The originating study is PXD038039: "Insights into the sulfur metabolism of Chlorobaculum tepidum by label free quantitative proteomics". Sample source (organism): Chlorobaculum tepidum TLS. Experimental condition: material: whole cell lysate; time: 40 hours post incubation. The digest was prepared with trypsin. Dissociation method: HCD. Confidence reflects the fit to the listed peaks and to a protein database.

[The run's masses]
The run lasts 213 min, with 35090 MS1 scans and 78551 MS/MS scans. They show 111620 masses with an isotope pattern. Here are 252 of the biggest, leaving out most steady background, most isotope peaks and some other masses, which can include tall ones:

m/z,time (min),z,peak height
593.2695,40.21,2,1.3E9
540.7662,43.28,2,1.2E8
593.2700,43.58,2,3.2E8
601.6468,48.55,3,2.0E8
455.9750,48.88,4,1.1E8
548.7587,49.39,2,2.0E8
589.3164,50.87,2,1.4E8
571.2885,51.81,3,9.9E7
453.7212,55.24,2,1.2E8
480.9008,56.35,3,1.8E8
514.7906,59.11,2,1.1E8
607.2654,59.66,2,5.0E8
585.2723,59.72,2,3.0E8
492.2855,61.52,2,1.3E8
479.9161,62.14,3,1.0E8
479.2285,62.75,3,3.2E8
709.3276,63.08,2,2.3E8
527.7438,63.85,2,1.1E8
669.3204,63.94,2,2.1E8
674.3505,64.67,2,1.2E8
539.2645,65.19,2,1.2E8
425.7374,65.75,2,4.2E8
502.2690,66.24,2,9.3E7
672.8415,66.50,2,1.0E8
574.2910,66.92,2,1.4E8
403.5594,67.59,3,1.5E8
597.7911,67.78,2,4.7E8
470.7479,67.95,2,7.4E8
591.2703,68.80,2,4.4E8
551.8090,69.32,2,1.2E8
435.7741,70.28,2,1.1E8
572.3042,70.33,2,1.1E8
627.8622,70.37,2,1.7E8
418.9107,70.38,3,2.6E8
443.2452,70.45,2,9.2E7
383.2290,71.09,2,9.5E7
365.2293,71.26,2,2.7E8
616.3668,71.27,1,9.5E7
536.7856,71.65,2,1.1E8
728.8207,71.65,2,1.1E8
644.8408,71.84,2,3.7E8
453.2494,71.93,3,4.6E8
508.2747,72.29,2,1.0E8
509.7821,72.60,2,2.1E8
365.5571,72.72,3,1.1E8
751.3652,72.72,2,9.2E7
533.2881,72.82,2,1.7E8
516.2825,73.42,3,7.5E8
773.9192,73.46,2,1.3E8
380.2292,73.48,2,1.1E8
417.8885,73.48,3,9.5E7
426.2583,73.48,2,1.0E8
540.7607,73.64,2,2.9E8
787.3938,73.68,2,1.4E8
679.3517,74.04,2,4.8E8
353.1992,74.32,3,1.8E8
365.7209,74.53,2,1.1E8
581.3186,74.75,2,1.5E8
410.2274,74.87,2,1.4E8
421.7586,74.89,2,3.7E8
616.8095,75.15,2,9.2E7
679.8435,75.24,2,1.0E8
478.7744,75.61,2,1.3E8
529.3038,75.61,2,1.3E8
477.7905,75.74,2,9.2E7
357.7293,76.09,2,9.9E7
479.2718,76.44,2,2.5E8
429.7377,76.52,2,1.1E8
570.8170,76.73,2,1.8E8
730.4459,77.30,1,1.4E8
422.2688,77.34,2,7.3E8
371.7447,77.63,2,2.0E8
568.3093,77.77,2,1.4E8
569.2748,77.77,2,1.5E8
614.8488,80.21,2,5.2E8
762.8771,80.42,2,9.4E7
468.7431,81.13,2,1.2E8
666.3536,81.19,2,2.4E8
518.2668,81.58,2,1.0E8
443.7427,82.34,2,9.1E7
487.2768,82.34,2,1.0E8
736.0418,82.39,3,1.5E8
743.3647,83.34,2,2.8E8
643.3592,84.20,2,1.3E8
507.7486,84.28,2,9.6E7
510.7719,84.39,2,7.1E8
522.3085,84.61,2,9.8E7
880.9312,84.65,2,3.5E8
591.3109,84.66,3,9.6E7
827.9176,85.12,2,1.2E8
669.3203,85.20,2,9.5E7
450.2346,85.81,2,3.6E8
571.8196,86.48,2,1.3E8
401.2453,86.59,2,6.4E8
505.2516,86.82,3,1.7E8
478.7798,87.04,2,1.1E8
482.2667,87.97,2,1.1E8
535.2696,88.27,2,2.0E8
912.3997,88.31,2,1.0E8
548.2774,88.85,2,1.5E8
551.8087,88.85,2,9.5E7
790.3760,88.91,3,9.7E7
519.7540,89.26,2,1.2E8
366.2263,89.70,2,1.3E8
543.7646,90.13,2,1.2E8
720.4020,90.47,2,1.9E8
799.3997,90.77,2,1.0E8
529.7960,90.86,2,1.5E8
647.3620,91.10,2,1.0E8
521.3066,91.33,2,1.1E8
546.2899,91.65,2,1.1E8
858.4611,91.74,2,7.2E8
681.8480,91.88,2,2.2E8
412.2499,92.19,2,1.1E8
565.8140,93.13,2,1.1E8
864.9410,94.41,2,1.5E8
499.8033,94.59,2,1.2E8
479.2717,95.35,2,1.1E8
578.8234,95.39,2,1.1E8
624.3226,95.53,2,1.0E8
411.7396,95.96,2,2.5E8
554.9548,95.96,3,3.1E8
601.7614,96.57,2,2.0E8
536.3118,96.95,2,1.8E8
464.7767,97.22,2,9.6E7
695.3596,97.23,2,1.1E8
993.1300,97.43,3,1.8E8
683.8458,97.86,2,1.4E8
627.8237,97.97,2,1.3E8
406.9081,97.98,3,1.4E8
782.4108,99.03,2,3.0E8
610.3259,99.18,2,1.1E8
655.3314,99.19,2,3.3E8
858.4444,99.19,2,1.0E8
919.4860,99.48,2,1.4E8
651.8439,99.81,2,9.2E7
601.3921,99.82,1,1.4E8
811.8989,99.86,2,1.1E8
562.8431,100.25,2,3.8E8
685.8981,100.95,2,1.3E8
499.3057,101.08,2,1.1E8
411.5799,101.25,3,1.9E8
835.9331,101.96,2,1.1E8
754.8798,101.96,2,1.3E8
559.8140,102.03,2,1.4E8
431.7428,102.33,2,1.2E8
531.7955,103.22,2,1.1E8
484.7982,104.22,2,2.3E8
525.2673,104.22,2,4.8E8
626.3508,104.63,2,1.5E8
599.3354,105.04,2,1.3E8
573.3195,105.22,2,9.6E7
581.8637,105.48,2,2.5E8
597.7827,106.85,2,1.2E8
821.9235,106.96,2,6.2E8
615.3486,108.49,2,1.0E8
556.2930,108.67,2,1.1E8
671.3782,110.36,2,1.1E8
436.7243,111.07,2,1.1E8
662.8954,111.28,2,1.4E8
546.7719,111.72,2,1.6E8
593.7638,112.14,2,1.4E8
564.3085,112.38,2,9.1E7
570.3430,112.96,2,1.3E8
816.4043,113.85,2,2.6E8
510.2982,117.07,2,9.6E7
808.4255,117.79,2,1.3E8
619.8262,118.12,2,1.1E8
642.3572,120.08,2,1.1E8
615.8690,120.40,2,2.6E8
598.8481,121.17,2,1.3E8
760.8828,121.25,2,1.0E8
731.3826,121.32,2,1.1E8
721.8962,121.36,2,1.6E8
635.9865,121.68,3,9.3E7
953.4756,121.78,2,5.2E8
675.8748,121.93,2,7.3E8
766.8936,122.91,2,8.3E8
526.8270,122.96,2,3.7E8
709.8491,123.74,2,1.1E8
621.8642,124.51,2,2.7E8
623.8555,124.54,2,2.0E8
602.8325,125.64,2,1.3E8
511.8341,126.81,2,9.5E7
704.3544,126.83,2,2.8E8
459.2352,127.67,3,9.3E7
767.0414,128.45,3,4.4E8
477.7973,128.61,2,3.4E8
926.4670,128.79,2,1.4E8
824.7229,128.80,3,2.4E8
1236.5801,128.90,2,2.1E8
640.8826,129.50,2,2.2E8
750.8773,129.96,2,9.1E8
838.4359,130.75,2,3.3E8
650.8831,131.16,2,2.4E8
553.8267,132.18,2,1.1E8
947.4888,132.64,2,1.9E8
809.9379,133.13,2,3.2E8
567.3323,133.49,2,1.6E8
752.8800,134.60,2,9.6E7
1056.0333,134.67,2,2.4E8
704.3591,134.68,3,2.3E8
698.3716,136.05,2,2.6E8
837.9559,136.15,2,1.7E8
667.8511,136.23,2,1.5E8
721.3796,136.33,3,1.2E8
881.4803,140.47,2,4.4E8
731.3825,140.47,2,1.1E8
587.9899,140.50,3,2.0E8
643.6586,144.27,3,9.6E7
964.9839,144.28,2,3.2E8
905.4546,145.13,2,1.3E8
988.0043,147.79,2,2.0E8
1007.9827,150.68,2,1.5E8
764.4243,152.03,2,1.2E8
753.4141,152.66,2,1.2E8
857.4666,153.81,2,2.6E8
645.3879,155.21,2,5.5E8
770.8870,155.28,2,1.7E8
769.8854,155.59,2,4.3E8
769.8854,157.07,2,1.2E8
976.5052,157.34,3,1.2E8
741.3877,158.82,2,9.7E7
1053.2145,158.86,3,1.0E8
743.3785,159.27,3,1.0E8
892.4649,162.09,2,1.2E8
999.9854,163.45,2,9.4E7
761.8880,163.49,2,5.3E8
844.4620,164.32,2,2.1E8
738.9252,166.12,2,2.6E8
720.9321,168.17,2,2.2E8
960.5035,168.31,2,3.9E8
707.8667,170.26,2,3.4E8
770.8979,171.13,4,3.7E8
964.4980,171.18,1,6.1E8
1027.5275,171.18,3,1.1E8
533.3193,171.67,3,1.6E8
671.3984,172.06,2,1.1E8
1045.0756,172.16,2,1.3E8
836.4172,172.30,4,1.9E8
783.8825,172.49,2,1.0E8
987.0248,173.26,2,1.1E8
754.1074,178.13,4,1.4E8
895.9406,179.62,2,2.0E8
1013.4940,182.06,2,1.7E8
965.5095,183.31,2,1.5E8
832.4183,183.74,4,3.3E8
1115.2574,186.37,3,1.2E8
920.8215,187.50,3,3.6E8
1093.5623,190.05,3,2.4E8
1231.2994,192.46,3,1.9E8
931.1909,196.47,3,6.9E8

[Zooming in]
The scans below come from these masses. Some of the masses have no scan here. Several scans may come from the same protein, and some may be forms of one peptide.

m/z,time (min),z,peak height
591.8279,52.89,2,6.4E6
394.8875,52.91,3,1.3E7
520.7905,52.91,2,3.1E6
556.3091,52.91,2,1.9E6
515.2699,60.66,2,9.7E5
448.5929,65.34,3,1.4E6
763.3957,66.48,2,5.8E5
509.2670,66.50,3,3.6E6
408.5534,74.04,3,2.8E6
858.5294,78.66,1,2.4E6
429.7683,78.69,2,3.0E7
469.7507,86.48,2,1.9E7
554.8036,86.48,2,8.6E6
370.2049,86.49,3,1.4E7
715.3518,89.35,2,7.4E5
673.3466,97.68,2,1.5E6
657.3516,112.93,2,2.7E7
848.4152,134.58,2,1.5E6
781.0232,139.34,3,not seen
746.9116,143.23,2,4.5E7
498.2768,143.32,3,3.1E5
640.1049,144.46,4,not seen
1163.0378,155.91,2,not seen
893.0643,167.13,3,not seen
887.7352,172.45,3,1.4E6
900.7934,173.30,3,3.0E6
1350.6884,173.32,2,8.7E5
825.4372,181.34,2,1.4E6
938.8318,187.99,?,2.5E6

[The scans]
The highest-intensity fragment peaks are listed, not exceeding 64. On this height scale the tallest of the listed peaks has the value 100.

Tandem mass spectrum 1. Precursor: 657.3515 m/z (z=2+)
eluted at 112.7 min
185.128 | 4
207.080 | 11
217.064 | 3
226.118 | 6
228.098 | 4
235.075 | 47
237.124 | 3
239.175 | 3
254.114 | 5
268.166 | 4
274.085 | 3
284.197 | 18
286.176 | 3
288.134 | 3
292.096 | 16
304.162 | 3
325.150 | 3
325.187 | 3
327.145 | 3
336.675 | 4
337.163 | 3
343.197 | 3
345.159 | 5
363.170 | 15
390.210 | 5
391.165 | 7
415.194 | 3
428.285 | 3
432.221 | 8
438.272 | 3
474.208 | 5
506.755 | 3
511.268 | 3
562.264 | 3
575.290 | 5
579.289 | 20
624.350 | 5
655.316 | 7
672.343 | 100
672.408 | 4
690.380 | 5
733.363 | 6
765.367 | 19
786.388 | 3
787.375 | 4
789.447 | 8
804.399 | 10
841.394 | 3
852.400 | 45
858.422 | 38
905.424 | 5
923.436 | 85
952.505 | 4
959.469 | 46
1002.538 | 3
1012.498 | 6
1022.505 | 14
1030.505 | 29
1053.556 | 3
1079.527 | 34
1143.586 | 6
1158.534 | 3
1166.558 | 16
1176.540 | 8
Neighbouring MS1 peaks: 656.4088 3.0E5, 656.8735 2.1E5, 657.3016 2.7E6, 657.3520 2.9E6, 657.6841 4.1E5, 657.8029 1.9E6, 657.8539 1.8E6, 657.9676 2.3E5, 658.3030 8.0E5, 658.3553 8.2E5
Fragment annotation: y3 (390.210) | y5 (575.290) | y6 (672.343) | y6^2 (336.675) | y7 (858.422) | y8 (959.469) | y9 (1030.505) | y10 (1143.586) | b3 (284.197) | y6-NH3 (655.316) | y7-NH3 (841.394) | y9-H2O (1012.498) | y9-H2O^2 (506.755) | b5-H2O (438.272) | b6-H2O (624.350) | LAT-H2O internal (268.166) | LAT internal (286.176)
Possible sequences:
1. GLLATWPNASQR [confident]
Probable second peptide in the scan: M[Oxidation]SGVASWFQER, 2+, precursor 657.30. Ions: b2 (235.075) | b3 (292.096) | y2 (304.162) | b4 (391.165) | y3 (432.221) | y4 (579.289) | y5 (765.367) | y6 (852.400) | y7 (923.436) | y8 (1022.505) | y9 (1079.527) | y10 (1166.558)

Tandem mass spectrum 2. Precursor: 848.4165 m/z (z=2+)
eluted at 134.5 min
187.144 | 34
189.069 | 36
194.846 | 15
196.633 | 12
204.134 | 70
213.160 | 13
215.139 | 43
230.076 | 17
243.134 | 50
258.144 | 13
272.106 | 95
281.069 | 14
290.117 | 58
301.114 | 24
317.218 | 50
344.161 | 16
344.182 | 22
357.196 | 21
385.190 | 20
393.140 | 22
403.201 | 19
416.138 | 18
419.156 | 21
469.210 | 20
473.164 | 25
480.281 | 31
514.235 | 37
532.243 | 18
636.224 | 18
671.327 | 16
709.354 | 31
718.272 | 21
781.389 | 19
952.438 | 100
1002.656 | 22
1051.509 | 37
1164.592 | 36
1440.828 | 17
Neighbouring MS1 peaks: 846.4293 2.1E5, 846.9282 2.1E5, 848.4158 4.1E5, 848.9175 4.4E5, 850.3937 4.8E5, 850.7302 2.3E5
Fragment annotation: y2 (204.134) | y3 (317.218) | y4 (480.281) | y6 (709.354) | y9 (952.438) | y10 (1051.509) | y11 (1164.592) | b2 (189.069) | b3 (290.117) | b4 (403.201) | b5 (532.243) | b3-H2O (272.106) | b4-H2O (385.190) | b5-H2O (514.235) | TI-CO internal (187.144) | LV internal (213.160) | TI internal (215.139) | ND internal (230.076) | IE internal (243.134) | DAN internal (301.114) | TIE internal (344.182) | NDY internal (393.140) | DAND internal (416.138)
Possible sequences:
1. GMTIELVGDANDYIGK [confident]

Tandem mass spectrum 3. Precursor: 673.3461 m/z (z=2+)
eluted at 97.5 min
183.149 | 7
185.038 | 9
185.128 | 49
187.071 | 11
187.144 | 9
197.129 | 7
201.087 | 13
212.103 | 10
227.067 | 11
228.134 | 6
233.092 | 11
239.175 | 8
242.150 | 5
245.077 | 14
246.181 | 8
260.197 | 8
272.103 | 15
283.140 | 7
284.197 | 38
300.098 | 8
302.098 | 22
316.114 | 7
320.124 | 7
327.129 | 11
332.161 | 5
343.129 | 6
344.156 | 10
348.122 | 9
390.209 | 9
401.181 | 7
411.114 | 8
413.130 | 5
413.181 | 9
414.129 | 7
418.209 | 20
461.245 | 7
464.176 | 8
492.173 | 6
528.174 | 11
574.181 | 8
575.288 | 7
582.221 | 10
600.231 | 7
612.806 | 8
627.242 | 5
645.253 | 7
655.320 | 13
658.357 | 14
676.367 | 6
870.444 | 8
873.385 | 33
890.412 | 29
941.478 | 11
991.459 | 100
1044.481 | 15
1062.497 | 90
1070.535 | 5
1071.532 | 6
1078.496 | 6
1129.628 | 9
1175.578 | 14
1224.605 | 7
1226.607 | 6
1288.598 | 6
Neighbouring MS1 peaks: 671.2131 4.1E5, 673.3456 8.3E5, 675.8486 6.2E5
Compared with scan 1, this peptide measures about 31.99 Da heavier. Shared peaks include that scan's b3, y3 and y5. Moved by the same mass: that scan's y7 to 890.412, y8 to 991.459, y9 to 1062.497, y10 to 1175.578.
Fragment annotation: y3 (390.209) | y4 (461.245) | y5 (575.288) | y7 (890.412) | y8 (991.459) | y9 (1062.497) | y10 (1175.578) | b3 (284.197) | y6-NH3 (655.320) | y7-NH3 (873.385) | y9-H2O (1044.481) | LA internal (185.128) | PN internal (212.103) | PNA internal (283.140) | TW[Dioxidation] internal (320.124)
Possible sequences:
1. GLLATW[Dioxidation]PNASQR [probable]

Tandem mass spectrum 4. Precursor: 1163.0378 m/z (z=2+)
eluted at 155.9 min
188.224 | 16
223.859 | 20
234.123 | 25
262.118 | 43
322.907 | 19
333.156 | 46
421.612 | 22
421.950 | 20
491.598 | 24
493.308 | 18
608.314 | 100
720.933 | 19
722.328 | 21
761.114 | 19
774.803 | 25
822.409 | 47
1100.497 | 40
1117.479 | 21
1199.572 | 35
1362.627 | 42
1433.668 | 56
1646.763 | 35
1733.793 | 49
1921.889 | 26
Fragment annotation: y6 (608.314) | y8 (822.409) | y10 (1100.497) | y11 (1199.572) | y12 (1362.627) | y13 (1433.668) | y16 (1646.763) | y17 (1733.793) | y19 (1921.889) | b2 (262.118) | b3 (333.156) | a2 (234.123)
Possible sequences:
1. NFAAGMSGGVAYVYDVDGAFTGR [confident]

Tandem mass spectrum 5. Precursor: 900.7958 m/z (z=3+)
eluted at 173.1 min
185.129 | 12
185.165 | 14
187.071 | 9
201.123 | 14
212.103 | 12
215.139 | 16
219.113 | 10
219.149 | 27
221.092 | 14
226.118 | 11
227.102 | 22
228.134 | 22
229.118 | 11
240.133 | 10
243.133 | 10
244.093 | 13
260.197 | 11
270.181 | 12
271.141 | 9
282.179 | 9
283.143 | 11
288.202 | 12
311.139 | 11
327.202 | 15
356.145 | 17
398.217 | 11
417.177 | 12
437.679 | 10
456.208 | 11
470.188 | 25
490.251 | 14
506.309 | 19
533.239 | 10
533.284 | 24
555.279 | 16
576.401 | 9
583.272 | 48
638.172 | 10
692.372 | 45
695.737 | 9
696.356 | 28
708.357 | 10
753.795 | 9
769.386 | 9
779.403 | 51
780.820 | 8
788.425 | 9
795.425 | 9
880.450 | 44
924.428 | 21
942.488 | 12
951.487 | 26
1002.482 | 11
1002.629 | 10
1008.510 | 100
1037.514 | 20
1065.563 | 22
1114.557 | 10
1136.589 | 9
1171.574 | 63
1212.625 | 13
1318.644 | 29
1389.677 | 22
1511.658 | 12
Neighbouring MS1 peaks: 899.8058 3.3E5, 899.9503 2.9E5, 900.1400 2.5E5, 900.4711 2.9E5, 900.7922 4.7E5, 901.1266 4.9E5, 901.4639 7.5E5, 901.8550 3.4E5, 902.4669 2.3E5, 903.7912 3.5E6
Fragment annotation: y2 (288.202) | y4 (506.309) | y6 (692.372) | y7 (779.403) | y8 (880.450) | y9 (951.487) | y10 (1008.510) | y11 (1171.574) | y12 (1318.644) | y13 (1389.677) | b8 (942.488) | b11 (1212.625) | a2 (219.149) | GE internal (187.071) | AF internal (219.113) | YG internal (221.092) | PE internal (227.102) | NI internal (228.134) | EN internal (244.093) | IVG internal (270.181) | VGN internal (271.141) | FY-CO internal (283.143) | FY internal (311.139) | PEE internal (356.145) | PEEN internal (470.188) | PEENI internal (583.272) | PEENII internal (696.356)
Possible sequences:
1. FVPEENIIVGNVAFYGATSGEAFIR [confident]

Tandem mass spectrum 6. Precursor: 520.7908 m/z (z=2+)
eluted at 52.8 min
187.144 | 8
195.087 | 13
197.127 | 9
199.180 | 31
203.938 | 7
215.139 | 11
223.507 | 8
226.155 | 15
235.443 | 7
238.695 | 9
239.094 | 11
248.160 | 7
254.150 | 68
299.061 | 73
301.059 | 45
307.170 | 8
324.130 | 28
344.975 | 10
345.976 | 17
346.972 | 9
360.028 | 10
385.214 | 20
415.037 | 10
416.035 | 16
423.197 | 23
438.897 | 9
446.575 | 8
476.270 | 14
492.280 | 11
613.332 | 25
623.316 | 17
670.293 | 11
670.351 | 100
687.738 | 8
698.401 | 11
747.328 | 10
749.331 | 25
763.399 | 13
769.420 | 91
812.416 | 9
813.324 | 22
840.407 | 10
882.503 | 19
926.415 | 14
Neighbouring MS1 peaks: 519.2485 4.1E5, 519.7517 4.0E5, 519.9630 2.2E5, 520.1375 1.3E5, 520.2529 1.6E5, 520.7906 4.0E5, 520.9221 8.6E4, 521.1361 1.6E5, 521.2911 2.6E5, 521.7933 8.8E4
Fragment annotation: y2 (248.160) | y4 (476.270) | y5 (613.332) | y5^2 (307.170) | y6 (670.351) | y7 (769.420) | y7^2 (385.214) | y8 (882.503) | y9^2 (492.280) | b3-H2O (254.150) | TI-CO internal (187.144) | GH internal (195.087) | TI-H2O internal (197.127) | TI internal (215.139) | GHE internal (324.130) | VGHE internal (423.197)
Possible sequences:
1. GTIVGHEVTK [confident]

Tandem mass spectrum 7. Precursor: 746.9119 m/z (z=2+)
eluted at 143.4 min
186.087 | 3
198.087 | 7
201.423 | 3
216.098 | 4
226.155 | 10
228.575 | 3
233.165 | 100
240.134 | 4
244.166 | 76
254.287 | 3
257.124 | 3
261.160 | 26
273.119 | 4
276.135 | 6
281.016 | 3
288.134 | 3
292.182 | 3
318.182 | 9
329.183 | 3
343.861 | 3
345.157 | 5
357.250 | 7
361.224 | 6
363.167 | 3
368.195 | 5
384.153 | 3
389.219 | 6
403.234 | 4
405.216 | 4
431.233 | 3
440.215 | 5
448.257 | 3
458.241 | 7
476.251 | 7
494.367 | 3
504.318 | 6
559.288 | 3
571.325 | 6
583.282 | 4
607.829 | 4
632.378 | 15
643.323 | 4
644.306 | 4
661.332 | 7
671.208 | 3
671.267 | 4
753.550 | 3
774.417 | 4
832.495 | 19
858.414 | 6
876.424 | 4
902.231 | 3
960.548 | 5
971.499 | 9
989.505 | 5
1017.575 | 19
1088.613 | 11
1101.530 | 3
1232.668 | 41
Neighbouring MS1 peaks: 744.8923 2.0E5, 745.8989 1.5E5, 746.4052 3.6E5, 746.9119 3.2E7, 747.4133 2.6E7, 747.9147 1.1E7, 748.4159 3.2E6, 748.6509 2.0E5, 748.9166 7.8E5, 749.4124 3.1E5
Fragment annotation: y2 (244.166) | y3 (357.250) | y4 (504.318) | y6 (632.378) | y8 (832.495) | y9 (960.548) | y10 (1017.575) | y11 (1088.613) | y13 (1232.668) | b2 (261.160) | b3 (318.182) | b4 (405.216) | b5 (476.251) | b7 (661.332) | b11 (989.505) | y2-H2O (226.155) | y13-H2O^2 (607.829) | b5-H2O (458.241) | b7-H2O (643.323) | b7-NH3 (644.306) | b11-H2O (971.499) | a2 (233.165) | a5 (448.257) | GQ internal (186.087) | QS-H2O internal (198.087) | QS internal (216.098) | AGQ internal (257.124) | GQS internal (273.119) | GAF internal (276.135) | QSL internal (329.183) | LGAF internal (389.219)
Possible sequences:
1. FIGSAGQSLGAFIPK [confident]

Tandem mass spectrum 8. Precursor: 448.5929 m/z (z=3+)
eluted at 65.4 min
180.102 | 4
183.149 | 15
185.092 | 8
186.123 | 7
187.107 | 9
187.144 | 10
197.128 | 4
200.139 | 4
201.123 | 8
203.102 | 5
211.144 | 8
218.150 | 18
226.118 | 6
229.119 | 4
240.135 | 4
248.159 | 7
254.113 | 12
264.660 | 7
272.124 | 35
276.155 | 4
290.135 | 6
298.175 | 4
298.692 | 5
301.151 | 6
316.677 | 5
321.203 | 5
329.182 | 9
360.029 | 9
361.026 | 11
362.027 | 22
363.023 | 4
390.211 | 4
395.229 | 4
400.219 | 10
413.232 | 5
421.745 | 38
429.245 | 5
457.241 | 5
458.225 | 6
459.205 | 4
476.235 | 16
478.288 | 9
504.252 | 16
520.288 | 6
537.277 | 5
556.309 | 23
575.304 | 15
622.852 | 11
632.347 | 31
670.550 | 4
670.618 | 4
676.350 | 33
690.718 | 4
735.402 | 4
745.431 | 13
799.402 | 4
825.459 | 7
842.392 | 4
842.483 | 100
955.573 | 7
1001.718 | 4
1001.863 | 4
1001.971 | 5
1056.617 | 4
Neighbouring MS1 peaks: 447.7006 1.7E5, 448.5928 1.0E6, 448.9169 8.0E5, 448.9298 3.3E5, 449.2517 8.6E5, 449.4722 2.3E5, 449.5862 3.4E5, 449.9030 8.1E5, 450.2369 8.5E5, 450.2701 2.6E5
Fragment annotation: y3 (390.211) | y4 (504.252) | y5 (632.347) | y5^2 (316.677) | y6 (745.431) | y7 (842.483) | y7^2 (421.745) | y8 (955.573) | y8^2 (478.288) | y9 (1056.617) | y11^2 (622.852) | b2 (187.107) | y7-NH3 (825.459) | y7-NH3^2 (413.232) | STT-H2O internal (272.124) | STT internal (290.135)
Possible sequences:
1. VSTTLPIKNTNR [confident]

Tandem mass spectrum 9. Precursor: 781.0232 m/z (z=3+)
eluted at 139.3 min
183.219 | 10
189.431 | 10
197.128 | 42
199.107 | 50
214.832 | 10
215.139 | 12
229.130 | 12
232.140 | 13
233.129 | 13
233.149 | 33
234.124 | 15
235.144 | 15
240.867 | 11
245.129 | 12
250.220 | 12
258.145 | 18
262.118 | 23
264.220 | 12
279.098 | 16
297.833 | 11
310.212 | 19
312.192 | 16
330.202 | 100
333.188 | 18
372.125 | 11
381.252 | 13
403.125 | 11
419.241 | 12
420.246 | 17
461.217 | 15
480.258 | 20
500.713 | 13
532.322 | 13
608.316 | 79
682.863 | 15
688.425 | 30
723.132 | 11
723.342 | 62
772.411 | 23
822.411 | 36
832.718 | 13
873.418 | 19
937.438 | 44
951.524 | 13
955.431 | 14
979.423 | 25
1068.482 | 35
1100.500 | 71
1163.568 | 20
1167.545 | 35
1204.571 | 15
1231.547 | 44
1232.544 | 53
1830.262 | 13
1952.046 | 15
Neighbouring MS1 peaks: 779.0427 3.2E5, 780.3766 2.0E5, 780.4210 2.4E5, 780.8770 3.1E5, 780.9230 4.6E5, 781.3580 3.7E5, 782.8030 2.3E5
Against scan 4, the neutral mass is about 15.99 Da heavier. Recurring here: scan 4's b2, y6, y8 and y10.
Fragment annotation: y2 (232.140) | y3 (333.188) | y4 (480.258) | y6 (608.316) | y7 (723.342) | y8 (822.411) | y9 (937.438) | y10 (1100.500) | b2 (262.118) | b5 (461.217) | b11 (979.423) | a2 (234.124)
Possible sequences:
1. NFAAGM[Oxidation]SGGVAYVYDVDGAFTGR [confident]

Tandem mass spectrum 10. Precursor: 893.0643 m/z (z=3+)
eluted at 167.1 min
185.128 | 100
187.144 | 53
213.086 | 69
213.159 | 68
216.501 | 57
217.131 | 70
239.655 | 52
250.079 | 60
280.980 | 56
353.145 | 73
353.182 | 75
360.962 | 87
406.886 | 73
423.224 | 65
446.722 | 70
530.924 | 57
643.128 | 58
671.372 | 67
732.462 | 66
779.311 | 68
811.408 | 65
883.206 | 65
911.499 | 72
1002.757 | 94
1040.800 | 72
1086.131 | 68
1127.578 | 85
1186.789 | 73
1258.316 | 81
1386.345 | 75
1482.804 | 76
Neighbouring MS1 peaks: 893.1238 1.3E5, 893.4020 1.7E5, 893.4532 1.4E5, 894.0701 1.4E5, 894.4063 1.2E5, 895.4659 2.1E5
Fragment annotation: y3 (423.224) | y7 (811.408) | b2 (185.128) | b4-H2O (353.182)
Possible sequences:
1. AIDAMKEVEAM[Oxidation]GMTGDEAVM[Oxidation]AAFEK [unlikely]
2. AIDAMKEVEAMGM[Oxidation]TGDEAVM[Oxidation]AAFEK [unlikely]
3. AIDAM[Oxidation]KEVEAMGMTGDEAVM[Oxidation]AAFEK [unlikely]
The peaks do not settle the modification site.

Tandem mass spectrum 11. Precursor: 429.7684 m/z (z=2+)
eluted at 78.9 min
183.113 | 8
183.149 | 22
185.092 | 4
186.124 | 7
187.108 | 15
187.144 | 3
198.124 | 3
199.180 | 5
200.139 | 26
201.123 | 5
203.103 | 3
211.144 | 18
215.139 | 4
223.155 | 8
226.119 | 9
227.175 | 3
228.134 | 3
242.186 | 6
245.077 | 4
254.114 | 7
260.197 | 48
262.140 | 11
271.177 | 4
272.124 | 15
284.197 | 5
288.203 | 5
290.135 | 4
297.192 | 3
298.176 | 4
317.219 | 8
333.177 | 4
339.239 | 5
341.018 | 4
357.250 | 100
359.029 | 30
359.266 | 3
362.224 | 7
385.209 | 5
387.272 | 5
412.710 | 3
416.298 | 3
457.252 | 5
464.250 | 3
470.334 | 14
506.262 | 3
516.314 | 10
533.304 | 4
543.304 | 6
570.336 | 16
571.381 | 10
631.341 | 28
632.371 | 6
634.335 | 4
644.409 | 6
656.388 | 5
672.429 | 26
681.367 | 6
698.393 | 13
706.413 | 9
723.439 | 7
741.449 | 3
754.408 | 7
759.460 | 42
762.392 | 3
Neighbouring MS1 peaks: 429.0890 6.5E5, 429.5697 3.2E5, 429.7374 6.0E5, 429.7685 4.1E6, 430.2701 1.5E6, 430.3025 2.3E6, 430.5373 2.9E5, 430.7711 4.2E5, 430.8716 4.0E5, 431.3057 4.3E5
Against scan 8, the neutral mass is about 485.23 Da lighter. Recurring here: scan 8's b2. Moved by the same mass: scan 8's y6 to 260.197 (y2 here), y7 to 357.250 (y3 here), y8 to 470.334 (y4 here), y9 to 571.381 (y5 here).
Fragment annotation: y2 (260.197) | y3 (357.250) | y4 (470.334) | y5 (571.381) | y6 (672.429) | y7 (759.460) | b2 (187.108) | y2-H2O (242.186) | y3-H2O (339.239) | y7-H2O (741.449) | STT-H2O internal (272.124) | STT internal (290.135)
Possible sequences:
1. VSTTLPIK [confident]

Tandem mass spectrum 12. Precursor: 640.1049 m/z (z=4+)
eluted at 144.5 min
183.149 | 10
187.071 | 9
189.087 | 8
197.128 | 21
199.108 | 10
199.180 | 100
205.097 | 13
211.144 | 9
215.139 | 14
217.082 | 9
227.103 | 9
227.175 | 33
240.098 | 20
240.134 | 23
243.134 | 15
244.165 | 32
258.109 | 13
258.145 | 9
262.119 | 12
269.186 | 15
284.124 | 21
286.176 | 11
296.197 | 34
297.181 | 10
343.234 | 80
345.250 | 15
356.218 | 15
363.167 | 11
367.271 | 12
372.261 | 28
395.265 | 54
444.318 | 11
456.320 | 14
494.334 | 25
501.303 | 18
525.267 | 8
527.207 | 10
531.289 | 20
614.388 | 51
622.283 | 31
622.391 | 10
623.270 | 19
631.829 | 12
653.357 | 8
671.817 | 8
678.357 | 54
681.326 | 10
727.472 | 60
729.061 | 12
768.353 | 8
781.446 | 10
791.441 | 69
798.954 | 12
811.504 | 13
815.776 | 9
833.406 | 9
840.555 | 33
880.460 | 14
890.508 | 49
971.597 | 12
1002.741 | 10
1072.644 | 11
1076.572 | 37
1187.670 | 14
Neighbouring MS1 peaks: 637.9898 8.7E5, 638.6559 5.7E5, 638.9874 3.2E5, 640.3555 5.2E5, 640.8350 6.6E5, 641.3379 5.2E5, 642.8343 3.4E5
Fragment annotation: y2 (244.165) | y3 (372.261) | y4 (501.303) | y5 (614.388) | y6 (727.472) | y7 (840.555) | y8 (971.597) | y9 (1072.644) | y10 (1187.670) | y14^2 (798.954) | b2 (227.175) | b3 (356.218) | b7 (833.406) | a2 (199.180) | PVNVD internal (525.267)
Possible sequences:
1. LLEQEGYKPVNVDTMLLLEKPK [confident]
Probable second peptide in the scan: GFGEVLFLNER, 2+, precursor 640.83. Ions: b2 (205.097) | b3 (262.119) | y4 (531.289) | y5 (678.357) | y6 (791.441) | y7 (890.508) | y9 (1076.572)

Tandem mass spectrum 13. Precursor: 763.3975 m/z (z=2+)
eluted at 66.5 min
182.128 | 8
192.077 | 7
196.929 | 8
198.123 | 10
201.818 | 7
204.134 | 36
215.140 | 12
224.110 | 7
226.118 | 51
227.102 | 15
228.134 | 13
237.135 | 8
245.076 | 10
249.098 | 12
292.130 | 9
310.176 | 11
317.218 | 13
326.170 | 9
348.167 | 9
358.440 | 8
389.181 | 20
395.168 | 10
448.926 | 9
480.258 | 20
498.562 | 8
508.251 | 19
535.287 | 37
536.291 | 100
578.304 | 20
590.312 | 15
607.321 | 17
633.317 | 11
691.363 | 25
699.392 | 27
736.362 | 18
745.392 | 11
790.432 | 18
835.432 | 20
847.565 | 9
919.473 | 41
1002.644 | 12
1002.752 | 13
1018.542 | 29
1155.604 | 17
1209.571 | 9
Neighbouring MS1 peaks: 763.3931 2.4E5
Fragment annotation: y2 (204.134) | y3 (317.218) | y6 (590.312) | y7 (691.363) | y8 (790.432) | y9 (919.473) | y10 (1018.542) | y11 (1155.604) | y11^2 (578.304) | b4 (508.251) | b5 (607.321) | b6 (736.362) | b7 (835.432) | b11 (1209.571) | a2 (215.140) | a4 (480.258) | HV internal (237.135) | EQH internal (395.168)
Possible sequences:
1. IEQHVEVTGSELGK [confident]

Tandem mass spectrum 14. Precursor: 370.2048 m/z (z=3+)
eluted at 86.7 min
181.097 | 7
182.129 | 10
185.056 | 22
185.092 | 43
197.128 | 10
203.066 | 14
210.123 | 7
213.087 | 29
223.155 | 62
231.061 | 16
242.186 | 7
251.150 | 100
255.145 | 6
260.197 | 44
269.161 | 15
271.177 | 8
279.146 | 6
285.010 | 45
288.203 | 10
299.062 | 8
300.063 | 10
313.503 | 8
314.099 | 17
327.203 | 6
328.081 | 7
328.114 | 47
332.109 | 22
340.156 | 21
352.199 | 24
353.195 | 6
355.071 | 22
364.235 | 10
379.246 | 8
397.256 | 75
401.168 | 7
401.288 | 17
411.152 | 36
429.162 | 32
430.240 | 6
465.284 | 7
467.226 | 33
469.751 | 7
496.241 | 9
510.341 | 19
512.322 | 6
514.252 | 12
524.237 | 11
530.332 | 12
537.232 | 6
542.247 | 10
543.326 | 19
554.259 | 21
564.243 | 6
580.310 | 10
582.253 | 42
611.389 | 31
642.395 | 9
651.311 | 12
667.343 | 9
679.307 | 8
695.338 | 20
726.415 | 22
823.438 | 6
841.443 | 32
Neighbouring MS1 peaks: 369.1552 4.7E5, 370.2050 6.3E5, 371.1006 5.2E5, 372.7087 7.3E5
Fragment annotation: y2 (260.197) | y3 (397.256) | y4 (510.341) | y5 (611.389) | y6 (726.415) | y7 (841.443) | y8^2 (469.751) | y8^3 (313.503) | y2-H2O (242.186) | y3-H2O (379.246) | y7-H2O (823.438)
Possible sequences:
1. GLPDDTIHLK [confident]

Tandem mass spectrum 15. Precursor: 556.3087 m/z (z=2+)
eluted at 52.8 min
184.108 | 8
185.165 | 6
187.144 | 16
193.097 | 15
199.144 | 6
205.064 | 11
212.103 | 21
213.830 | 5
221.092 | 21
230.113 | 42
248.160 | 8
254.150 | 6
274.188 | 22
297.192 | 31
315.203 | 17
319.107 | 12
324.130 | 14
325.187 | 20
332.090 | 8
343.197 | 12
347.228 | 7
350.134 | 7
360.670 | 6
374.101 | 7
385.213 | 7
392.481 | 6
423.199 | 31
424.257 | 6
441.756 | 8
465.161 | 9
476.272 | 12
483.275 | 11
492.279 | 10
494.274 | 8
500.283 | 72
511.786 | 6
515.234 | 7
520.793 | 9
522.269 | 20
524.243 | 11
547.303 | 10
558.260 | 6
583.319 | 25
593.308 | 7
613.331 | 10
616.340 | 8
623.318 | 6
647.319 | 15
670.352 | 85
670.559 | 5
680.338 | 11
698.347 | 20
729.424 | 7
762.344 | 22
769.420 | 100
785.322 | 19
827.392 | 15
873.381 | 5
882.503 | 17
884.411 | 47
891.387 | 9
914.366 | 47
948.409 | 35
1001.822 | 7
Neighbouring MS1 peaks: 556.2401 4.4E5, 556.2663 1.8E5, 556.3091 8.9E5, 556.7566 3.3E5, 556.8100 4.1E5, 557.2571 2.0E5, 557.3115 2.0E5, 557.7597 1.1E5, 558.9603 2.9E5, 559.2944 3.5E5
Compared with scan 6, the neutral mass is about 71.04 Da heavier. The two peak together, so the shorter may have broken off the longer in the ion source. Recurring here: that scan's y2, y4, y5, y6, y7, y7^2, y8 and y9^2.
Fragment annotation: y2 (248.160) | y3 (347.228) | y4 (476.272) | y5 (613.331) | y6 (670.352) | y7 (769.420) | y7^2 (385.213) | y8 (882.503) | y8^2 (441.756) | y9^2 (492.279) | y10^2 (520.793) | b3 (230.113) | b4 (343.197) | y9-H2O^2 (483.275) | y10-H2O^2 (511.786) | b3-H2O (212.103) | b4-H2O (325.187) | b5-H2O (424.257) | a4 (315.203) | precursor-H2O^2 (547.303) | GHE internal (324.130) | VGHE internal (423.199)
Possible sequences:
1. AGTIVGHEVTK [confident]

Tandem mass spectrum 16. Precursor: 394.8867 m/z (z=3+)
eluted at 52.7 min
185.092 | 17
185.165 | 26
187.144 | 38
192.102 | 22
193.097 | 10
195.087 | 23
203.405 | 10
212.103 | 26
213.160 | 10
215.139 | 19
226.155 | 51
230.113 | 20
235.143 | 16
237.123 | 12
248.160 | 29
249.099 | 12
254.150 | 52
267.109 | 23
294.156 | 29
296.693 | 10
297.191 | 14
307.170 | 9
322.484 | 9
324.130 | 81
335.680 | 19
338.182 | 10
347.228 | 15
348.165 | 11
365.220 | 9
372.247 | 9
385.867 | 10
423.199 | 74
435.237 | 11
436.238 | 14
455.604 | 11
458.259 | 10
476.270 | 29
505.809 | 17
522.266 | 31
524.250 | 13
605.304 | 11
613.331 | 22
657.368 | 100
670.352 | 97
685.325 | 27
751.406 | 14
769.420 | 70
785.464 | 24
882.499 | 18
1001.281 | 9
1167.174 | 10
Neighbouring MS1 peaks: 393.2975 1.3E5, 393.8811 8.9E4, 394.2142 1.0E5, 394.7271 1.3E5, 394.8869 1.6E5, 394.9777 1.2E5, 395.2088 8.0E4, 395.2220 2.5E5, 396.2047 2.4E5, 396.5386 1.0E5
Relative to scan 15, the neutral mass is about 71.04 Da heavier. The two peak together, so the shorter may have broken off the longer in the ion source. Recurring here: that scan's y2, y3, y4, y5, y6, y7 and y8.
Fragment annotation: y2 (248.160) | y3 (347.228) | y4 (476.270) | y5 (613.331) | y5^2 (307.170) | y6 (670.352) | y6^2 (335.680) | y7 (769.420) | y8 (882.499) | y4-H2O (458.259) | y7-H2O (751.406) | AGT-H2O internal (212.103) | AGT internal (230.113) | VGH internal (294.156) | GHE internal (324.130) | VGHE internal (423.199)
Possible sequences:
1. AAGTIVGHEVTK [confident]

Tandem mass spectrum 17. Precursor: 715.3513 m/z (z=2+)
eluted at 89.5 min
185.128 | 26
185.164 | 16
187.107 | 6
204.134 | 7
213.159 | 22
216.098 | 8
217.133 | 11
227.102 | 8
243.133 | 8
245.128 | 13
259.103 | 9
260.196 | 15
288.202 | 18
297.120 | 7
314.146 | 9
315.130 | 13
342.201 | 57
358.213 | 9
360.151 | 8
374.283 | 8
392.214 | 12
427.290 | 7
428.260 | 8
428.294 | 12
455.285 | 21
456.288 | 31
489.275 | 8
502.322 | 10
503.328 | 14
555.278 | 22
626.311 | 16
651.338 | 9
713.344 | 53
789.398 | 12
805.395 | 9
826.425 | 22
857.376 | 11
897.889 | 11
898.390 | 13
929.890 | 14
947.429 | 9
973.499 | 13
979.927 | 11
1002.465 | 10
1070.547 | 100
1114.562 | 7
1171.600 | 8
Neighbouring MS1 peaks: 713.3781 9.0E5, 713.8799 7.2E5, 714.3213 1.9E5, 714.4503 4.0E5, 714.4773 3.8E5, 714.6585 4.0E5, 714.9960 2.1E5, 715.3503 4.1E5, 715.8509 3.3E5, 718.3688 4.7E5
Fragment annotation: y4 (392.214) | y5 (555.278) | y6 (626.311) | y7 (713.344) | y8 (826.425) | y9 (973.499) | y10 (1070.547) | y11 (1171.600) | b3 (259.103) | b4 (360.151) | PFI internal (358.213)
Possible sequences:
1. GSNTPFISAYGSTK [confident]

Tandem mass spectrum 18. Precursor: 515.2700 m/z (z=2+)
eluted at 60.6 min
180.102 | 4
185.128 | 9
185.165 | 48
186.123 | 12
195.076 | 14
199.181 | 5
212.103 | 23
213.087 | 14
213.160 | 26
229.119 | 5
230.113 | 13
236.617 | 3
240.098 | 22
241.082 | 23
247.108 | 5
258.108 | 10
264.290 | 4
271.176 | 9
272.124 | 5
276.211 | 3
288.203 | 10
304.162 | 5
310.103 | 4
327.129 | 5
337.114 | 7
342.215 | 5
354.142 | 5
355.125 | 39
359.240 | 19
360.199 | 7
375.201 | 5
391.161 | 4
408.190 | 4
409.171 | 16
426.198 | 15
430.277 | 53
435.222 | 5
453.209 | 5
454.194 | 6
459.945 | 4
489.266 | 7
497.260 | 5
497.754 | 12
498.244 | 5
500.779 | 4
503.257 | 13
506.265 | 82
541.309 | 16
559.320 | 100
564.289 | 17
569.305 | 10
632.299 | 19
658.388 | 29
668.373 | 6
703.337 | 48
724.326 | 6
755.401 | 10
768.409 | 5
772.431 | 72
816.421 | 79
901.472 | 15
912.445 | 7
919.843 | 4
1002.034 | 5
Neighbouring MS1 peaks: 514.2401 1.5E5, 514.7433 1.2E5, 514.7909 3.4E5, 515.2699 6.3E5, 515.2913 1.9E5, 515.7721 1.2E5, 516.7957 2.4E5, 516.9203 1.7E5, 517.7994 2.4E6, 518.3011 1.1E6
Fragment annotation: y2 (288.203) | y3 (359.240) | y4 (430.277) | y5 (559.320) | y6 (658.388) | y7 (772.431) | y8 (901.472) | b2 (258.108) | y2-NH3 (271.176) | y3-NH3 (342.215) | y5-H2O (541.309) | y7-NH3 (755.401) | b2-H2O (240.098) | b2-NH3 (241.082) | b3-H2O (354.142) | b3-NH3 (355.125) | b4-H2O (453.209) | b4-NH3 (454.194) | b7-H2O (724.326) | a2 (230.113) | precursor-H2O^2 (506.265) | AL internal (185.128) | VE internal (229.119) | EAA internal (272.124)
Possible sequences:
1. QENVEAALR [confident]

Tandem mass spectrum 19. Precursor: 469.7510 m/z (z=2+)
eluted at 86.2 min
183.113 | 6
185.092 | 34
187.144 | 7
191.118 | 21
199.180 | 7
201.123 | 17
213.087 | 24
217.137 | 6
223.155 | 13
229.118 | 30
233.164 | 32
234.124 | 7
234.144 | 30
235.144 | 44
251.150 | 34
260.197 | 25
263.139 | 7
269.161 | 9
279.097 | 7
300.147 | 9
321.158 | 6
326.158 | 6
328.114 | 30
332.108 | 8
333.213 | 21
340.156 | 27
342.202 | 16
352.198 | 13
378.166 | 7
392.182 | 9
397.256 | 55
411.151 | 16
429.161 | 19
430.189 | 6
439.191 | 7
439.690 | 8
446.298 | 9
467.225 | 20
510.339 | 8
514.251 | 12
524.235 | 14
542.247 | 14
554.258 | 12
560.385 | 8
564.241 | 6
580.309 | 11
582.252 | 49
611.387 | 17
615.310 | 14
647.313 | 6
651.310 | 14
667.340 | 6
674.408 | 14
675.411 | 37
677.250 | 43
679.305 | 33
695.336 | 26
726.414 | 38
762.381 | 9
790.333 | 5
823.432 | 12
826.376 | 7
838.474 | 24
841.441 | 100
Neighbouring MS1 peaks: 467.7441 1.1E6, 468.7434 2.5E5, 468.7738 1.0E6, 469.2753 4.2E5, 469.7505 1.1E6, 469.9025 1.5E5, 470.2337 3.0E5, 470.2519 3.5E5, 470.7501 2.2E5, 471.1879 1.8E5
Relative to scan 14, the neutral mass is about 170.11 Da lighter. The two peak together, so the shorter may have broken off the longer in the ion source. Recurring here: scan 14's y2, y3, y4, y5, y6 and y7.
Fragment annotation: y2 (260.197) | y3 (397.256) | y4 (510.339) | y5 (611.387) | y6 (726.414) | y7 (841.441) | b2 (213.087) | b3 (328.114) | b4 (429.161) | b5 (542.247) | b6 (679.305) | b6^2 (340.156) | y7-H2O (823.432) | b4-H2O (411.151) | b5-H2O (524.235) | a2 (185.092) | a5 (514.251) | a6 (651.310) | DDT internal (332.108) | TIH internal (352.198) | DTIH internal (467.225)
Possible sequences:
1. PDDTIHLK [confident]

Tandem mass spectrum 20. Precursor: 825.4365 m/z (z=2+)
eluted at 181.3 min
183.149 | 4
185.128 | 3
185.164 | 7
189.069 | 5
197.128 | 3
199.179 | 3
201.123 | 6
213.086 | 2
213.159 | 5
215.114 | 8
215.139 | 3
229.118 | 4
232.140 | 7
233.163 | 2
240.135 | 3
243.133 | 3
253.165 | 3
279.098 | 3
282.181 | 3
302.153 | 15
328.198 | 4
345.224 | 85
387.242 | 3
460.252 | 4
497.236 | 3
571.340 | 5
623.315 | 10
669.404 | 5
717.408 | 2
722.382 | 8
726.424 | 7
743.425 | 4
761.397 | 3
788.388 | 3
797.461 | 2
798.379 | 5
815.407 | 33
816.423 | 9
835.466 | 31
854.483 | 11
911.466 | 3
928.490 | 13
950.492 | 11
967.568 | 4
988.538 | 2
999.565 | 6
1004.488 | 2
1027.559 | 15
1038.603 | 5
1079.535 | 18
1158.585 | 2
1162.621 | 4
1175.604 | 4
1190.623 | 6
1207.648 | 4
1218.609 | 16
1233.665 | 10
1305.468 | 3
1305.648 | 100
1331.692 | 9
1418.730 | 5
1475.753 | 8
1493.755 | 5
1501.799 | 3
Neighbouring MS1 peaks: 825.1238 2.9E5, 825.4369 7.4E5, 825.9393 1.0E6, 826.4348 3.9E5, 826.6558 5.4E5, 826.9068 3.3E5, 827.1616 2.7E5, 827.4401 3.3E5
Fragment annotation: no assignments
Possible sequences: no confident match
Part of the spectrum fits: IVSLAPSLTEM[Oxidation]LYAIGAGPQLVGR, 3+, precursor 824.79. Ions: b2 (213.159) | y2 (232.140) | y6 (669.404) | y7 (726.424) | y8 (797.461) | y9 (854.483) | y10 (967.568) | y11 (1038.603)

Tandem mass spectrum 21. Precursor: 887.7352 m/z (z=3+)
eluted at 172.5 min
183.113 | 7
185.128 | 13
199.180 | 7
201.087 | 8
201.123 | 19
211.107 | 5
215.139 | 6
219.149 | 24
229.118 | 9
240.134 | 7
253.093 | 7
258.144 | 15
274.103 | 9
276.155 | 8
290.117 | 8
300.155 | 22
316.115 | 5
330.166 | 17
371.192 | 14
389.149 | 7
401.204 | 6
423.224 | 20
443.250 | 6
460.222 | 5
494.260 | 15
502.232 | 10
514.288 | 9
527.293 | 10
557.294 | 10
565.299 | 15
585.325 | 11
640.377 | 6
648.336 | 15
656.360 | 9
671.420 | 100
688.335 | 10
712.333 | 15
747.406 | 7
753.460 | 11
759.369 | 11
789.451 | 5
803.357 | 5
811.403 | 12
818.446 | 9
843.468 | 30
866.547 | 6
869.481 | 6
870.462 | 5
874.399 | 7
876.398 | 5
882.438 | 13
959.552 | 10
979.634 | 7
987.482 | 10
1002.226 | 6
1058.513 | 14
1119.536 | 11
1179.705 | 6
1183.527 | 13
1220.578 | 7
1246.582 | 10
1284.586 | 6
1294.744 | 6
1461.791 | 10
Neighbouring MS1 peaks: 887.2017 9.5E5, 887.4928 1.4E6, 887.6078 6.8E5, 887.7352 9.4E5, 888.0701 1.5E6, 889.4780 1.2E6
Fragment annotation: y2 (276.155) | y3 (423.224) | y4 (494.260) | y5 (565.299) | y6 (712.333) | y7 (811.403) | y8 (882.438) | y11 (1183.527) | y12 (1284.586) | b2 (185.128) | b3 (300.155) | b4 (371.192) | b5 (502.232) | b7 (759.369) | b9 (987.482) | b10 (1058.513) | b12 (1246.582) | y2-H2O (258.144) | y6-CH4SO (648.336) | y7-CH4SO (747.406) | y8-CH4SO (818.446) | y11-CH4SO (1119.536) | y12-CH4SO (1220.578) | TGD internal (274.103) | GMT internal (290.117) | DEA internal (316.115) | EAMG internal (389.149) | AMKE internal (460.222)
Possible sequences:
1. AIDAMKEVEAMGMTGDEAVM[Oxidation]AAFEK [confident]

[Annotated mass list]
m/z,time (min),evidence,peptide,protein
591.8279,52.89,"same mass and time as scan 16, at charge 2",AAGTIVGHEVTK,gltB
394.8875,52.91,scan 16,AAGTIVGHEVTK,gltB
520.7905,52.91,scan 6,GTIVGHEVTK,gltB
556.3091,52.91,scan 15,AGTIVGHEVTK,gltB
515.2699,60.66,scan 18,QENVEAALR,"Oxidoreductase, short chain dehydrogenase/reductase family (Q8KBL5)"
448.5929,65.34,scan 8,VSTTLPIKNTNR,gltB
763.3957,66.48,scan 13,IEQHVEVTGSELGK,gltB
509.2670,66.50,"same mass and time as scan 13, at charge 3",IEQHVEVTGSELGK,gltB
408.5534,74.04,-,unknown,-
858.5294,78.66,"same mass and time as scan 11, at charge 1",VSTTLPIK,gltB
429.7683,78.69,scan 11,VSTTLPIK,gltB
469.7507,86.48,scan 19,PDDTIHLK,gltB
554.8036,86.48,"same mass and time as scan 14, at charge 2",GLPDDTIHLK,gltB
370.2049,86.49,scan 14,GLPDDTIHLK,gltB
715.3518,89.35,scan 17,GSNTPFISAYGSTK,"Oxidoreductase, short chain dehydrogenase/reductase family (Q8KBL5)"
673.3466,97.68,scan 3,GLLATW[Dioxidation]PNASQR,gltB
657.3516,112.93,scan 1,GLLATWPNASQR,gltB
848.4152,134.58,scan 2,GMTIELVGDANDYIGK,gltB
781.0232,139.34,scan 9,NFAAGM[Oxidation]SGGVAYVYDVDGAFTGR,gltB
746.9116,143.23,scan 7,FIGSAGQSLGAFIPK,gltB
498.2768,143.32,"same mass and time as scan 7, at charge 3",FIGSAGQSLGAFIPK,gltB
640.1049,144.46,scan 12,LLEQEGYKPVNVDTMLLLEKPK,ispF
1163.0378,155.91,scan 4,NFAAGMSGGVAYVYDVDGAFTGR,gltB
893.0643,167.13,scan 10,AIDAMKEVEAM[Oxidation]GMTGDEAVM[Oxidation]AAFEK (only a guess),"gltB, if the peptide is right"
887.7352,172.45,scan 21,AIDAMKEVEAMGMTGDEAVM[Oxidation]AAFEK,gltB
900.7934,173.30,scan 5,FVPEENIIVGNVAFYGATSGEAFIR,gltB
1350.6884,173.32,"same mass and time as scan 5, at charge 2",FVPEENIIVGNVAFYGATSGEAFIR,gltB
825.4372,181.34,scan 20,unknown,-
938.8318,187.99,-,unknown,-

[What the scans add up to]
- Scans 1, 2, 3, 4, 5, 6, 7, 8, 9, 11, 13, 14, 15, 16, 19 and 21: 14 peptides of Glutamate synthase [NADPH] large chain (gltB, Q8KFC6). These scans cover residues 1267-1290, 1296-1336, 1353-1377, 1420-1442, 1466-1491 and 1503-1527 of its 1538 residues. Scan 10 may belong here too.
- Scans 17 and 18: 2 peptides of Oxidoreductase, short chain dehydrogenase/reductase family (CT1771, Q8KBL5). These scans cover residues 40-48 and 148-161 of its 274 residues.